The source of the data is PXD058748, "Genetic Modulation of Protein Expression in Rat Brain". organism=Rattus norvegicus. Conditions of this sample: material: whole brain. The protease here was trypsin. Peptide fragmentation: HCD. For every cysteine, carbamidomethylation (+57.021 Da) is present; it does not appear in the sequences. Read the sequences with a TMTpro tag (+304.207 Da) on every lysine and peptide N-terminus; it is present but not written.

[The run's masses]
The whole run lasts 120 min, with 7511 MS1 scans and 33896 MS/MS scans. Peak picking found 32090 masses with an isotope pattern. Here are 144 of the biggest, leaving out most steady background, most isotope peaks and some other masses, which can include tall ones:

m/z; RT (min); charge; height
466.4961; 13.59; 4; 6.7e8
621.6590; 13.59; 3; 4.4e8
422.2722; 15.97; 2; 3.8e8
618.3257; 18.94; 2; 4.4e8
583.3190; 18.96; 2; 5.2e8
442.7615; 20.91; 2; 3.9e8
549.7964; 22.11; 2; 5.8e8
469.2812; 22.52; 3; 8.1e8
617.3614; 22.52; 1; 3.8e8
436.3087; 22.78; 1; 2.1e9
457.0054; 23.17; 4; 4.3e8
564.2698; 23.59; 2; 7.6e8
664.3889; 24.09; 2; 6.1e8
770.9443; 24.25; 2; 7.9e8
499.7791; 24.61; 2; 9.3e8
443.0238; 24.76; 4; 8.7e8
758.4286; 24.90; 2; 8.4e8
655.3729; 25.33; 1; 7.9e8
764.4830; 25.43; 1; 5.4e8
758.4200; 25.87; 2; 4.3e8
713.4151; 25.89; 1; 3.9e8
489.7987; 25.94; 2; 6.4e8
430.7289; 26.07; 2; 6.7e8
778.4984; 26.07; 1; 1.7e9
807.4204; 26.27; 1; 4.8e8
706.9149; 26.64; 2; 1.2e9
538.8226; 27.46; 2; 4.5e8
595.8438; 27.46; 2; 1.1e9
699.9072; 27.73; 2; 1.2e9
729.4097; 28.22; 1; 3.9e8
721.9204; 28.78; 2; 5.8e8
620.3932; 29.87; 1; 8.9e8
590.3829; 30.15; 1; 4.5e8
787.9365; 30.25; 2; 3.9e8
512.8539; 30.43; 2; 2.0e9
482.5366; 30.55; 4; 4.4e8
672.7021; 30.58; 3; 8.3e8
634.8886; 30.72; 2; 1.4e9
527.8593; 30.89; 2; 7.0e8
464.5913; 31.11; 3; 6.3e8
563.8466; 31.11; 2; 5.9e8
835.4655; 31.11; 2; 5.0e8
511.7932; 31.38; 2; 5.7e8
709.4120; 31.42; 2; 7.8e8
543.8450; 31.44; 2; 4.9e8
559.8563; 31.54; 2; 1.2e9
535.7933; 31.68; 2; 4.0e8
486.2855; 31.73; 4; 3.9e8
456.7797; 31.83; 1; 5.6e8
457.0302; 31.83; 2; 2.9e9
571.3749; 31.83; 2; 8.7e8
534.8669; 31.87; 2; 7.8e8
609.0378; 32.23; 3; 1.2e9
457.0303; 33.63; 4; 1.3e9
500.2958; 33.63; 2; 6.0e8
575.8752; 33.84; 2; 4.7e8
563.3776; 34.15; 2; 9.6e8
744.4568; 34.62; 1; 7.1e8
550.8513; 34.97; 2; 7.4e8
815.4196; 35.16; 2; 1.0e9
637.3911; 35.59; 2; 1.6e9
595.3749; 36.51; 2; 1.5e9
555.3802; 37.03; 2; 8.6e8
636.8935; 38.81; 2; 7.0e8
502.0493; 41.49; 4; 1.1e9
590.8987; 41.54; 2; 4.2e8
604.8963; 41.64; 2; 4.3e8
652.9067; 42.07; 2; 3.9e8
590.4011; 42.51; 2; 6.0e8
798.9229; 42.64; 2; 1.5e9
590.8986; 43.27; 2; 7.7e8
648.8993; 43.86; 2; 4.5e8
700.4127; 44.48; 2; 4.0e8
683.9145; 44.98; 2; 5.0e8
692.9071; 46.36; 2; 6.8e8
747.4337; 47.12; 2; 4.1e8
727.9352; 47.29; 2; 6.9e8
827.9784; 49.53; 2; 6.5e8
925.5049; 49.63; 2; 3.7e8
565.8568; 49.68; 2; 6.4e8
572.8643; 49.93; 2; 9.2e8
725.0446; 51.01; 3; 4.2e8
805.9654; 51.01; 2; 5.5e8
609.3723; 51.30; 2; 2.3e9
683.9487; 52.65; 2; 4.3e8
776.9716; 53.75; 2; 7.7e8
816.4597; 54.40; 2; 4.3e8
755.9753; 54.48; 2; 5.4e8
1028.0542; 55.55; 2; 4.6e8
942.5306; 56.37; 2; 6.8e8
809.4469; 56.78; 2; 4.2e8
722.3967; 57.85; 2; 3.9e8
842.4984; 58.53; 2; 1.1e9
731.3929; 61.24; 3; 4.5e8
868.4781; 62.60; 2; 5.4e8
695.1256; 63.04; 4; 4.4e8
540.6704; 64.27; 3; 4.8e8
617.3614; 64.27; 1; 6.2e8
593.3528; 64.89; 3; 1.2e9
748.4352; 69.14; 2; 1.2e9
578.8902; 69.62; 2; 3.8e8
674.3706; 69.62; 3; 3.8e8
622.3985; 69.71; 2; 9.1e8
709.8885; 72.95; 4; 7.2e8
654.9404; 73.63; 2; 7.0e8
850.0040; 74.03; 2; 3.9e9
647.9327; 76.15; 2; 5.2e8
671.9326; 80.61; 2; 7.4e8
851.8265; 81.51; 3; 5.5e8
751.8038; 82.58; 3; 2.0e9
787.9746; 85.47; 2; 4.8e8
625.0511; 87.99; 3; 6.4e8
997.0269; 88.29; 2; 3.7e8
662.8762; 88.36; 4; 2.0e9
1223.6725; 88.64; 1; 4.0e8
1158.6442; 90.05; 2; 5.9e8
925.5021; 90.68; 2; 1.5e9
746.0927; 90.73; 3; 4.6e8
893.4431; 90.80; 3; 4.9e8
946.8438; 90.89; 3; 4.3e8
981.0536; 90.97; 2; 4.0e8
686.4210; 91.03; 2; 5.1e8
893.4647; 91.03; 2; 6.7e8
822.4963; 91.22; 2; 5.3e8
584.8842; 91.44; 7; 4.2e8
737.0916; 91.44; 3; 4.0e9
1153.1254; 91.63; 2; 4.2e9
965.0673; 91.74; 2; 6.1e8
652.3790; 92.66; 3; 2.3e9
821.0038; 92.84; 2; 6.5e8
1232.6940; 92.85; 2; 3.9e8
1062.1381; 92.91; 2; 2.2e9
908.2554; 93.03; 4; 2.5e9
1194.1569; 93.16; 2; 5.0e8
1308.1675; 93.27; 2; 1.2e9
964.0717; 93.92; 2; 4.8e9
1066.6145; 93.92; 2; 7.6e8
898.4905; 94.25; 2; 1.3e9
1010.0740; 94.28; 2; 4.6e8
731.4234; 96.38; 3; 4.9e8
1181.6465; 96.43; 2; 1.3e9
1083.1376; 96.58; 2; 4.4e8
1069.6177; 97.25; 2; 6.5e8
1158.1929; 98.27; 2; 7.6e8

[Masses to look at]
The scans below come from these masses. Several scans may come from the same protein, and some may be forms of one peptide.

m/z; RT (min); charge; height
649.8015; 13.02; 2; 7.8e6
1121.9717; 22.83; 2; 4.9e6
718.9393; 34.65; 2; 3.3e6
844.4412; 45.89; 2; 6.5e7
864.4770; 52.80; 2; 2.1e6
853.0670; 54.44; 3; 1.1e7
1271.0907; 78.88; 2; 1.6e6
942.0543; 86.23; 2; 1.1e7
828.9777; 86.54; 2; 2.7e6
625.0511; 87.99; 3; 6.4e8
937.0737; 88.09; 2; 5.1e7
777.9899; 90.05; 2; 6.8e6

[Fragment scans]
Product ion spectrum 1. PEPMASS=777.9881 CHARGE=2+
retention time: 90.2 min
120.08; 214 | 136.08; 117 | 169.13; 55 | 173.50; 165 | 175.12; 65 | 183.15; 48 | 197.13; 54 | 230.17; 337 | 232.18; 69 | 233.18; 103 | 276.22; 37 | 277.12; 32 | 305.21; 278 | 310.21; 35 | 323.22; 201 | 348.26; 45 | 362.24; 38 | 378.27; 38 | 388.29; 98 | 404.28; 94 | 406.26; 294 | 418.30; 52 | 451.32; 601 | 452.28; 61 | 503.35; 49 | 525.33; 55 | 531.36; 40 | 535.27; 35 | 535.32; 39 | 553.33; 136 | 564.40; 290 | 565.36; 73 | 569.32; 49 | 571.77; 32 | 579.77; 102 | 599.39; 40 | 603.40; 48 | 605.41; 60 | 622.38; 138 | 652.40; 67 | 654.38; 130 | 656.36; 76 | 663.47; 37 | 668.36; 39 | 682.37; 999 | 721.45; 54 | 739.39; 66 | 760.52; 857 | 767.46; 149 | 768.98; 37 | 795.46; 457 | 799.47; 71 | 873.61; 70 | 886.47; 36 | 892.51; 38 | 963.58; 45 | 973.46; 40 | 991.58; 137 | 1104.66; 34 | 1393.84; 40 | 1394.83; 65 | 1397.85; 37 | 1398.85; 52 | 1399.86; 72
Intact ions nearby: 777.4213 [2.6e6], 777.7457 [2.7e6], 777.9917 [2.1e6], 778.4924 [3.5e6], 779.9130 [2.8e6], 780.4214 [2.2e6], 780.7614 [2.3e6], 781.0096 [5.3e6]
Best hit: TFEIPVIK
P(correct): 99%
Annotation:
- 120.08: imm. F
- 169.13: internal-PV-CO
- 197.13: internal-PV
- 277.12: internal-FE
- 305.21: intact tag
- 310.21: internal-IPV
- 378.27: a1
- 406.26: b1
- 451.32: y1
- 525.33: a2
- 535.32: b2-H2O
- 553.33: b2
- 564.40: y2
- 654.38: a3
- 663.47: y3
- 682.37: b3
- 760.52: y4
- 767.46: a4
- 768.98: parent-H2O(2+)
- 795.46: b4
- 873.61: y5
- 892.51: b5
- 963.58: a6
- 991.58: b6
- 1104.66: b7

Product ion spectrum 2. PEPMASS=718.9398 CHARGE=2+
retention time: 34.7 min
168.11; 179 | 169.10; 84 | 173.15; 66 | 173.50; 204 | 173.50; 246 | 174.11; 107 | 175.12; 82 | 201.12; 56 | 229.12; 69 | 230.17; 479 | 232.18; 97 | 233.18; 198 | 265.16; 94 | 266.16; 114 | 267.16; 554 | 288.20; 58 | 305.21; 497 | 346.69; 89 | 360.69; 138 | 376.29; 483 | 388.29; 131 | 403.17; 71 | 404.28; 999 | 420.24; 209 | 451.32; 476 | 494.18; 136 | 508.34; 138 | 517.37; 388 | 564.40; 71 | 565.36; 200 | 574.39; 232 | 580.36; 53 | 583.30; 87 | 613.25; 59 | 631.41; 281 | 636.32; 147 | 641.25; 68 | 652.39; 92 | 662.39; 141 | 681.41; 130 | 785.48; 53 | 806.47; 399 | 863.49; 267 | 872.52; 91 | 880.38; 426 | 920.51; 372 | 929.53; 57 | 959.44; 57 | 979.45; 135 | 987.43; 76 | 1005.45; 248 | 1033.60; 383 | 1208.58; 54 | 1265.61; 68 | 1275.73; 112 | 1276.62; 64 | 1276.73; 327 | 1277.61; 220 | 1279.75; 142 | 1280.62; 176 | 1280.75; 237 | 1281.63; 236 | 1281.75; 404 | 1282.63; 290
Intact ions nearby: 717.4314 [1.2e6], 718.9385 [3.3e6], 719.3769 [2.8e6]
Best hit: VLGGPGSGGK
P(correct): 99%
Annotation:
- 305.21: intact tag
- 376.29: a1
- 404.28: b1
- 451.32: y1
- 508.34: y2
- 517.37: b2
- 565.36: y3
- 574.39: b3
- 631.41: b4
- 652.39: y4
- 785.48: b6
- 806.47: y6
- 863.49: y7
- 872.52: b7
- 920.51: y8
- 929.53: b8
- 1033.60: y9

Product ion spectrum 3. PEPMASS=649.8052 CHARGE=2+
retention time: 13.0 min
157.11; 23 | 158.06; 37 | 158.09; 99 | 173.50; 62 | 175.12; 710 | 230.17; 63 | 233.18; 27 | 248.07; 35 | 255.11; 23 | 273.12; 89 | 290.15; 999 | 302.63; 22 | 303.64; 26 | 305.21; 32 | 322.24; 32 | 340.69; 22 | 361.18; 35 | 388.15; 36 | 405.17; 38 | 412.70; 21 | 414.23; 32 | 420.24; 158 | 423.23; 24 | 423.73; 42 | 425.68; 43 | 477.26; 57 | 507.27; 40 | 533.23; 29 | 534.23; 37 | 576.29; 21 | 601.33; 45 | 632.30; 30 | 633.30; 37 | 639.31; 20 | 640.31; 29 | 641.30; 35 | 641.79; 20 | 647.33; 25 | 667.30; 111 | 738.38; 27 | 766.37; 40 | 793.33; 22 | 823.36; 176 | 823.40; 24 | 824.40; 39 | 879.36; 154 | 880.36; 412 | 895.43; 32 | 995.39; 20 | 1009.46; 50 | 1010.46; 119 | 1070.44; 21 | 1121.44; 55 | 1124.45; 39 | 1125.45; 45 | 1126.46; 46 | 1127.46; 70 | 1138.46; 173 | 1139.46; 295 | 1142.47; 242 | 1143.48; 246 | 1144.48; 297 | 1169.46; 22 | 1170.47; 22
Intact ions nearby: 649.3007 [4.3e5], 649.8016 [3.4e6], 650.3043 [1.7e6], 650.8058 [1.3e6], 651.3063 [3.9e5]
Best hit: DSCVGADDR
P(correct): 90%
Annotation:
- 157.11: y1-H2O
- 158.09: y1-NH3
- 175.12: y1
- 248.07: internal-SC
- 273.12: y2-NH3
- 290.15: y2
- 305.21: intact tag
- 388.15: y3-NH3
- 405.17: y3
- 420.24: b1
- 507.27: b2
- 533.23: y5
- 632.30: y6
- 639.31: a3
- 667.30: b3
- 738.38: a4
- 766.37: b4
- 823.40: b5
- 879.36: y8
- 1009.46: b7

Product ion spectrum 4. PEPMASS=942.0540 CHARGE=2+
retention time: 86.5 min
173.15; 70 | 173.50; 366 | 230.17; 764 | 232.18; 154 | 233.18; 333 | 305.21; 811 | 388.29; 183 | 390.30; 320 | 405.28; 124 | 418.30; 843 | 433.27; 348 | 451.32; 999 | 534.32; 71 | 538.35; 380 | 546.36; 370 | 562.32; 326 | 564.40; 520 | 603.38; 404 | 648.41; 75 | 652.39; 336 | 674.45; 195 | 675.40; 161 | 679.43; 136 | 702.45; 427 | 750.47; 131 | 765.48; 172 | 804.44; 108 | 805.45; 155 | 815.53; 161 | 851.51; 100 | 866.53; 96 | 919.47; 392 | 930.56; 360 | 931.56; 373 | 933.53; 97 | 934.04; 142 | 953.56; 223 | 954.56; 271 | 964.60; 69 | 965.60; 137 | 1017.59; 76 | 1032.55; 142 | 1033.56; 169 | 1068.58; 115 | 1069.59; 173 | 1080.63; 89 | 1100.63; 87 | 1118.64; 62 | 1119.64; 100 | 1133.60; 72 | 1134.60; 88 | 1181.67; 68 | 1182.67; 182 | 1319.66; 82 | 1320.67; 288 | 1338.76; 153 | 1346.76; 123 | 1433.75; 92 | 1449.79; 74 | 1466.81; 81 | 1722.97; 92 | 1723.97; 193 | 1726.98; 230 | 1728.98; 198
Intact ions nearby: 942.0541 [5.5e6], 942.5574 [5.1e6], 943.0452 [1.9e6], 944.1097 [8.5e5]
Best hit: LQGVLDSTLNSK
P(correct): 99%
Annotation:
- 305.21: intact tag
- 390.30: a1
- 418.30: b1
- 451.32: y1
- 538.35: y2
- 546.36: b2
- 603.38: b3
- 652.39: y3
- 674.45: a4
- 702.45: b4
- 765.48: y4
- 815.53: b5
- 866.53: y5
- 930.56: b6
- 931.56: b6 M+1
- 953.56: y6
- 1017.59: b7
- 1068.58: y7
- 1100.63: b8-H2O
- 1118.64: b8
- 1181.67: y8

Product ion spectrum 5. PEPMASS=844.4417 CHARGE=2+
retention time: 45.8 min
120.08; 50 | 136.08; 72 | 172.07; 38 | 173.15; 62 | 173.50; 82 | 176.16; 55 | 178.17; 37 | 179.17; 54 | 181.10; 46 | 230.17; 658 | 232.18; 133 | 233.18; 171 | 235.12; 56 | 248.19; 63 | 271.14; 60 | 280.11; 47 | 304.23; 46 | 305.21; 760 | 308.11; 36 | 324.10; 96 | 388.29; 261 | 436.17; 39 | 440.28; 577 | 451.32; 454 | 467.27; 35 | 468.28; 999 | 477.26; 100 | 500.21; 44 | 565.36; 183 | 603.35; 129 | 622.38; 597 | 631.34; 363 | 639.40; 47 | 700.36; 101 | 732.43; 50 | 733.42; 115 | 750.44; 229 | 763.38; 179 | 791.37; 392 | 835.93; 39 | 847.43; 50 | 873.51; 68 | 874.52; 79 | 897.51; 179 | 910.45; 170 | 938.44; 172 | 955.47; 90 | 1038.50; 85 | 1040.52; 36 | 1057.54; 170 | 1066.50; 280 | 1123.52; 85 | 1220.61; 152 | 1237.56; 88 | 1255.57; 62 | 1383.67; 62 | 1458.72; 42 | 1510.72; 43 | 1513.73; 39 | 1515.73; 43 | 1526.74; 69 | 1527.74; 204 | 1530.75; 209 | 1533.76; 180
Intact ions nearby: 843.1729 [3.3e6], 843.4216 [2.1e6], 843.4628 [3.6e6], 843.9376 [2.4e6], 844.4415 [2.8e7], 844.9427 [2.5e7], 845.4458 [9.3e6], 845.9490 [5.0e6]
Best hit: YYCFQGNK
P(correct): 99%
Annotation:
- 120.08: imm. F
- 136.08: imm. Y
- 172.07: internal-GN
- 280.11: internal-CF-CO
- 305.21: intact tag
- 308.11: internal-CF
- 324.10: internal-YC
- 436.17: internal-CFQ
- 440.28: a1
- 451.32: y1
- 468.28: b1
- 565.36: y2
- 603.35: a2
- 622.38: y3
- 631.34: b2
- 732.43: y4-H2O
- 733.42: y4-NH3
- 750.44: y4
- 763.38: a3
- 791.37: b3
- 835.93: parent-NH3(2+)
- 897.51: y5
- 910.45: a4
- 938.44: b4
- 1038.50: a5
- 1040.52: y6-NH3
- 1057.54: y6
- 1066.50: b5
- 1123.52: b6
- 1220.61: y7
- 1237.56: b7

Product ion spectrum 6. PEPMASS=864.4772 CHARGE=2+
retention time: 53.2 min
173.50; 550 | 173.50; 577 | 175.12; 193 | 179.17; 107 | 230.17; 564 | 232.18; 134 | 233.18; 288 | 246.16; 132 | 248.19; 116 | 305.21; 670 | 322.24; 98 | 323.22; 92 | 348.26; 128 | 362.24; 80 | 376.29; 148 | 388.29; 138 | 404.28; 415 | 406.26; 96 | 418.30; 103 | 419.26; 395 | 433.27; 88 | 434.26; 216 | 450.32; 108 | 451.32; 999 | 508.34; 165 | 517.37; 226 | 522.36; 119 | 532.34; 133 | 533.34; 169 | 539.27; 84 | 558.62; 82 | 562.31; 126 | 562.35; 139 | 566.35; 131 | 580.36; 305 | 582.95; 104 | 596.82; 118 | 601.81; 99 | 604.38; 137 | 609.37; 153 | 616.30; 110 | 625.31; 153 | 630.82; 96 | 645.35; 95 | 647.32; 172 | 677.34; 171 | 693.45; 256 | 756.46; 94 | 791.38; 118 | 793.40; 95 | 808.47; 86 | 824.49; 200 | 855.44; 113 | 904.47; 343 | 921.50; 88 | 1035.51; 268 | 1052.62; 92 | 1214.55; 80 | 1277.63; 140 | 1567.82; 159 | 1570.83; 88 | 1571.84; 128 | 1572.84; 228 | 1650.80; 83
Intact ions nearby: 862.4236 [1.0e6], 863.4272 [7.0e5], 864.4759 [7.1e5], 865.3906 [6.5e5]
Best hit: EQDNLMLEK
P(correct): 99%
Annotation:
- 305.21: intact tag
- 406.26: a1
- 434.26: b1
- 451.32: y1
- 562.31: b2
- 562.35: y2-H2O
- 580.36: y2
- 677.34: b3
- 693.45: y3
- 791.38: b4
- 824.49: y4
- 904.47: b5
- 1035.51: b6
- 1277.63: b8

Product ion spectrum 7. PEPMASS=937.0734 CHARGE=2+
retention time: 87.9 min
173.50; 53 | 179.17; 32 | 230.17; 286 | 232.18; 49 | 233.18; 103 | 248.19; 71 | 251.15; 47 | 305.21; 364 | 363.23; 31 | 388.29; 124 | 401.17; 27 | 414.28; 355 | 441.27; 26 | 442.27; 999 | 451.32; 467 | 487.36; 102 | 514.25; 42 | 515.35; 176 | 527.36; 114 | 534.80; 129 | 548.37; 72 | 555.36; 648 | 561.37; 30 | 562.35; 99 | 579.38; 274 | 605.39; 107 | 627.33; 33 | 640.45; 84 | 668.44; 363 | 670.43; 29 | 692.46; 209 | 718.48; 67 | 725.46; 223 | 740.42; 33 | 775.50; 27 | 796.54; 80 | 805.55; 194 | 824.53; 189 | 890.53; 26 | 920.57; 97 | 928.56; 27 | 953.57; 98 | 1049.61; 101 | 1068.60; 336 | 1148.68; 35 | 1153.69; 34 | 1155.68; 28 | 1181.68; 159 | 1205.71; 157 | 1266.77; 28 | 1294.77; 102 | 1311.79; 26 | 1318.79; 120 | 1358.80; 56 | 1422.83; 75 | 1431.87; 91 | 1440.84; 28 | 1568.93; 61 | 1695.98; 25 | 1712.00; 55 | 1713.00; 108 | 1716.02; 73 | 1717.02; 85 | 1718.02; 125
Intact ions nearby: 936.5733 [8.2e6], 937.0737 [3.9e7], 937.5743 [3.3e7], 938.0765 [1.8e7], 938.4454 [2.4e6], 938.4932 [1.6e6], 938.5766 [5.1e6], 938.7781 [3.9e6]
Best hit: HLLGVEDLLQK
P(correct): 99%
Annotation:
- 305.21: intact tag
- 401.17: internal-GVED
- 414.28: a1
- 442.27: b1
- 451.32: y1
- 527.36: a2
- 534.80: b7(2+)
- 555.36: b2
- 561.37: y2-H2O
- 562.35: y2-NH3
- 579.38: y2
- 640.45: a3
- 668.44: b3
- 692.46: y3
- 725.46: b4
- 796.54: a5
- 805.55: y4
- 824.53: b5
- 920.57: y5
- 928.56: parent-NH3(2+)
- 953.57: b6
- 1049.61: y6
- 1068.60: b7
- 1148.68: y7
- 1153.69: a8
- 1181.68: b8
- 1205.71: y8
- 1266.77: a9
- 1294.77: b9
- 1318.79: y9
- 1422.83: b10
- 1431.87: y10

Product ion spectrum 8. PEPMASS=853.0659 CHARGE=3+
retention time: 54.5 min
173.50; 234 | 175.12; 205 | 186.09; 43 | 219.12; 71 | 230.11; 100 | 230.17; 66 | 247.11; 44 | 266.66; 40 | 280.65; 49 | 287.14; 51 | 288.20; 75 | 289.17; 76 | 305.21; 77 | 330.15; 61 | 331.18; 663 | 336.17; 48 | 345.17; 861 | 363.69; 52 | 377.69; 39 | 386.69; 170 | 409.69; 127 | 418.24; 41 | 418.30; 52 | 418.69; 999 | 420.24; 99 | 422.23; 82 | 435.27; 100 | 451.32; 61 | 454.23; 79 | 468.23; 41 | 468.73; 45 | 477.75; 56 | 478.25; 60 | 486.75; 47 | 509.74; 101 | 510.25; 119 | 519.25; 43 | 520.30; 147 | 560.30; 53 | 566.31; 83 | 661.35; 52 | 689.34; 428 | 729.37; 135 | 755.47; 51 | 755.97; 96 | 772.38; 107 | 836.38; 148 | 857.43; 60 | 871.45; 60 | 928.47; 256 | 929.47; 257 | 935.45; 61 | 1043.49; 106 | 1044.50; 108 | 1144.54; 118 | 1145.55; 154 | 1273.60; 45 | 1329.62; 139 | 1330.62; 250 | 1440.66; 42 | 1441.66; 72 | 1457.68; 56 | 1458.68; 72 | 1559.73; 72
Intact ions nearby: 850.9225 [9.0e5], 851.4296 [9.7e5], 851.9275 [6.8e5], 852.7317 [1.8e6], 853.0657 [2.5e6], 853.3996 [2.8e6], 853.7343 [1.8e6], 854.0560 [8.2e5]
Best hit: DM(ox)GEM(ox)VTQGQTDAQYMFLR
P(correct): 90%
Annotation:
- 175.12: y1
- 288.20: y2
- 305.21: intact tag
- 418.24: y3-NH3
- 420.24: b1
- 435.27: y3
- 560.30: b3-CH4SO
- 566.31: y4
- 689.34: b4-CH4SO
- 729.37: y5
- 836.38: b5-CH4SO
- 857.43: y6
- 928.47: y7
- 929.47: y7 M+1
- 935.45: b6-CH4SO
- 1043.49: y8
- 1044.50: y8 M+1
- 1144.54: y9
- 1145.55: y9 M+1
- 1329.62: y11
- 1440.66: y12-NH3
- 1441.66: y12-NH3 M+1
- 1457.68: y12
- 1458.68: y12 M+1

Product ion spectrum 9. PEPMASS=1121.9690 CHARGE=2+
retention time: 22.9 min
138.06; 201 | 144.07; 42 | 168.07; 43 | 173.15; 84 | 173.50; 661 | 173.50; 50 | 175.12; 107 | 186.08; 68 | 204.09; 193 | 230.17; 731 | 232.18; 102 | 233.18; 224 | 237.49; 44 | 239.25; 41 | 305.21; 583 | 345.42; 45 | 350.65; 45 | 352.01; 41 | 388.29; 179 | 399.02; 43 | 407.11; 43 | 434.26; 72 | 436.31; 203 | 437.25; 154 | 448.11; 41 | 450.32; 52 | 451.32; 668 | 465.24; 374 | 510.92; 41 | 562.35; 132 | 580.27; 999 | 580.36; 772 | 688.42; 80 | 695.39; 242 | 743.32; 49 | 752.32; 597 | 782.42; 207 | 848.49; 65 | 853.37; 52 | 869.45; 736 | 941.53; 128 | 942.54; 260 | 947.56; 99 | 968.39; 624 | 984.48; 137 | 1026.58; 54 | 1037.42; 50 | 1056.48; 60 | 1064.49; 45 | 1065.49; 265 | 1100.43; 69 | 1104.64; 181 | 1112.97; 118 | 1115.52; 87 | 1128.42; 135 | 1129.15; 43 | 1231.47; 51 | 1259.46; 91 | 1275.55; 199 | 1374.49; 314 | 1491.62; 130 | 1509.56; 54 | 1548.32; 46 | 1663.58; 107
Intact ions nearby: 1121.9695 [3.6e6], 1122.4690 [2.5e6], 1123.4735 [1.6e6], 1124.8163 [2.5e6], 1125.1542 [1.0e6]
Best hit: CDGDTDCMDSSDEK
P(correct): 99%
Annotation:
- 305.21: intact tag
- 407.11: internal-DCM
- 437.25: a1
- 451.32: y1
- 465.24: b1
- 562.35: y2-H2O
- 580.27: b2
- 580.36: y2
- 695.39: y3
- 752.32: b4
- 782.42: y4
- 853.37: b5
- 869.45: y5
- 968.39: b6
- 984.48: y6
- 1100.43: a7
- 1112.97: parent-H2O(2+)
- 1115.52: y7
- 1128.42: b7
- 1231.47: a8
- 1259.46: b8
- 1275.55: y8
- 1374.49: b9
- 1491.62: y10
- 1663.58: b12

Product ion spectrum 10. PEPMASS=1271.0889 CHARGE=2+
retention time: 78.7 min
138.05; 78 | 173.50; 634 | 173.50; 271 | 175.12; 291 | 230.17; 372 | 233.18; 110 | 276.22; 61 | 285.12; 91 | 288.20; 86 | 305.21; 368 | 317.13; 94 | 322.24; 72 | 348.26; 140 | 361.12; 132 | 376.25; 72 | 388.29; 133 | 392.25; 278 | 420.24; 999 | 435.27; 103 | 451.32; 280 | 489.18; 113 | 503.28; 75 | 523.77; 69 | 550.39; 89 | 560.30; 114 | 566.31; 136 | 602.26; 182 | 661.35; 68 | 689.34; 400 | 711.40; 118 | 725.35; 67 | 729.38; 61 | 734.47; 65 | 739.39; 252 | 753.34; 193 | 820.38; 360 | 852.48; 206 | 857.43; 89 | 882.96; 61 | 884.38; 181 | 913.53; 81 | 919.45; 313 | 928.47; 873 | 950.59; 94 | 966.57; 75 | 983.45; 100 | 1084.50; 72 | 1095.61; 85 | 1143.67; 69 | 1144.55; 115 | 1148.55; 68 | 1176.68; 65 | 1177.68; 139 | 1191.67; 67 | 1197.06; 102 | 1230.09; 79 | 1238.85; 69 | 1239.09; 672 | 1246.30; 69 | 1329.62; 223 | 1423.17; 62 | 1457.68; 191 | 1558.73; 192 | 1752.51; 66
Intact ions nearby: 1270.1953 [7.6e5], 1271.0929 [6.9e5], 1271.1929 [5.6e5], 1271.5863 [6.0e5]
Against scan 8, this peptide measures about 16.01 Da lighter. The peaks in common include scan 8's y3, y4, y5, y6, y7, y9, y11 and y12.
Best hit: DM(ox)GEMVTQGQTDAQYMFLR
P(correct): 98%
Annotation:
- 175.12: y1
- 288.20: y2
- 305.21: intact tag
- 392.25: a1
- 420.24: b1
- 435.27: y3
- 503.28: b2-CH4SO
- 560.30: b3-CH4SO
- 566.31: y4
- 689.34: b4-CH4SO
- 725.35: a4
- 729.38: y5
- 753.34: b4
- 820.38: b5-CH4SO
- 857.43: y6
- 884.38: b5
- 919.45: b6-CH4SO
- 928.47: y7
- 983.45: b6
- 1084.50: b7
- 1144.55: y9
- 1148.55: b8-CH4SO
- 1239.09: parent-CH4SO(2+)
- 1329.62: y11
- 1457.68: y12
- 1558.73: y13

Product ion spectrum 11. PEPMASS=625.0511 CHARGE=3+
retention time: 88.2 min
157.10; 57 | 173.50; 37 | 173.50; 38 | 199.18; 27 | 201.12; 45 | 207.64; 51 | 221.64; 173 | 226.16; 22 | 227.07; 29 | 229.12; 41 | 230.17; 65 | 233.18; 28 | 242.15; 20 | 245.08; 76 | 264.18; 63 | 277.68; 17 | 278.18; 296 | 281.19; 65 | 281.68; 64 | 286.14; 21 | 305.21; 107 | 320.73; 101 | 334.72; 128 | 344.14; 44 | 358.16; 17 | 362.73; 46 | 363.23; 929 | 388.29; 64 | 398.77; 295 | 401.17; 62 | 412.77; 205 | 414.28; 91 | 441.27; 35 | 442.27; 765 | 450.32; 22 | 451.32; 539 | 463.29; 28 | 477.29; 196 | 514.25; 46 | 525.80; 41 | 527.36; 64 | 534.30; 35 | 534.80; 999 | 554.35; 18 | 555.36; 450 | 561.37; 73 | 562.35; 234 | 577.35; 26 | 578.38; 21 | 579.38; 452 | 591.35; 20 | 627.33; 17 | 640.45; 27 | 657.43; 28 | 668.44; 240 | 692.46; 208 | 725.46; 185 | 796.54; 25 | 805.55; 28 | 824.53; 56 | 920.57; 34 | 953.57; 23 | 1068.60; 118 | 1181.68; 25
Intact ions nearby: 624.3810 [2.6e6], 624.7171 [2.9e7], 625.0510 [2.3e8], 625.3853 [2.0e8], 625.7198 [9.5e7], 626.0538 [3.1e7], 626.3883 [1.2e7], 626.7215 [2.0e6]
The same neutral mass as scan 7, at another charge and at about the same time. Recurring here: that scan's b7, b7(2+), b8, y1, y2, y3, y4 and y5.
Best hit: HLLGVEDLLQK
P(correct): 99%
Annotation:
- 157.10: internal-GV
- 201.12: internal-VE-CO
- 221.64: b1(2+)
- 226.16: y1(2+)
- 227.07: internal-ED-H2O
- 229.12: internal-VE
- 242.15: internal-LQ
- 245.08: internal-ED
- 278.18: b2(2+)
- 281.68: y2-NH3(2+)
- 286.14: internal-GVE
- 305.21: intact tag
- 334.72: b3(2+)
- 344.14: internal-VED
- 358.16: internal-EDL
- 363.23: b4(2+)
- 401.17: internal-GVED
- 412.77: b5(2+)
- 414.28: a1
- 442.27: b1
- 451.32: y1
- 477.29: b6(2+)
- 525.80: b7-H2O(2+)
- 527.36: a2
- 534.80: b7(2+)
- 555.36: b2
- 561.37: y2-H2O
- 562.35: y2-NH3
- 579.38: y2
- 591.35: b8(2+)
- 640.45: a3
- 668.44: b3
- 692.46: y3
- 725.46: b4
- 796.54: a5
- 805.55: y4
- 824.53: b5
- 920.57: y5
- 953.57: b6
- 1068.60: b7
- 1181.68: b8

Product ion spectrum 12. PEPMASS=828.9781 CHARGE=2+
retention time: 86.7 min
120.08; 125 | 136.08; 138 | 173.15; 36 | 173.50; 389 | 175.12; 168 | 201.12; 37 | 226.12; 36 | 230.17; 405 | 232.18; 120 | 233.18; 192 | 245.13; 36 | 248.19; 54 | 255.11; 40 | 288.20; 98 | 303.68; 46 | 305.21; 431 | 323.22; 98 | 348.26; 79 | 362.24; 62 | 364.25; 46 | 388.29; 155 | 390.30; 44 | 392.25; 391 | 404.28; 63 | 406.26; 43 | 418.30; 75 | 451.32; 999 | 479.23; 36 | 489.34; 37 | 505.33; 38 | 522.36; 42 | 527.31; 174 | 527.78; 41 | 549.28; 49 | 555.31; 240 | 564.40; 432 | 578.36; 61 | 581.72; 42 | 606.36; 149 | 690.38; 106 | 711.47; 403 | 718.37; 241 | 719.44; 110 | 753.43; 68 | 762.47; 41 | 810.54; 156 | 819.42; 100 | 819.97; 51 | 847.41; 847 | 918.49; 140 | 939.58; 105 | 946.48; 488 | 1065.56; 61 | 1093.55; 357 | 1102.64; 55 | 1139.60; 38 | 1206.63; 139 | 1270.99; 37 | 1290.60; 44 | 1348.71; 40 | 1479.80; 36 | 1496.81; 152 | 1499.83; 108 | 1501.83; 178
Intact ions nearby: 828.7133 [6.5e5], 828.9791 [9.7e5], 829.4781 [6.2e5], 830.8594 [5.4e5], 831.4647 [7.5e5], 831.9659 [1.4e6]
Best hit: SYYEVFLK
P(correct): 99%
Annotation:
- 120.08: imm. F
- 136.08: imm. Y
- 305.21: intact tag
- 364.25: a1
- 392.25: b1
- 451.32: y1
- 527.31: a2
- 555.31: b2
- 564.40: y2
- 690.38: a3
- 711.47: y3
- 718.37: b3
- 810.54: y4
- 819.42: a4
- 819.97: parent-H2O(2+)
- 847.41: b4
- 918.49: a5
- 939.58: y5
- 946.48: b5
- 1065.56: a6
- 1093.55: b6
- 1102.64: y6
- 1206.63: b7

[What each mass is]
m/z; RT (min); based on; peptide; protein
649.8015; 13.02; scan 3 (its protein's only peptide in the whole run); DSCVGADDR; Spryd4 (rests on one peptide)
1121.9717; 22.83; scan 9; CDGDTDCMDSSDEK; Lrp1
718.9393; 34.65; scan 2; VLGGPGSGGK; Zswim8
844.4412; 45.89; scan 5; YYCFQGNK; Hpx
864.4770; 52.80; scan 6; EQDNLMLEK; Zswim8
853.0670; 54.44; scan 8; DM(ox)GEM(ox)VTQGQTDAQYMFLR; Sptbn1
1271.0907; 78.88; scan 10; DM(ox)GEMVTQGQTDAQYMFLR; Sptbn1
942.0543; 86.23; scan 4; LQGVLDSTLNSK; Cadps
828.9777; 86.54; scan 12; SYYEVFLK; Cadps
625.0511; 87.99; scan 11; HLLGVEDLLQK; Sptbn1
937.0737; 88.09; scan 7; HLLGVEDLLQK; Sptbn1
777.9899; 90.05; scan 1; TFEIPVIK; Rig1

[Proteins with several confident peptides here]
- Scans 2 and 6: 2 peptides of Zinc finger, SWIM-type containing 8 (Zswim8, A0A8I6B124). These scans cover residues 583-592 and 1388-1396 of its 1839 residues.
- Scans 4 and 12: 2 peptides of Calcium-dependent secretion activator 1 (Cadps, Q62717). These scans cover residues 180-187 and 1238-1249 of its 1289 residues.
- Scans 7, 8, 10 and 11: 2 peptides of Spectrin beta chain (Sptbn1, A6JQC5). These scans cover residues 559-569 and 1123-1141 of its 2363 residues.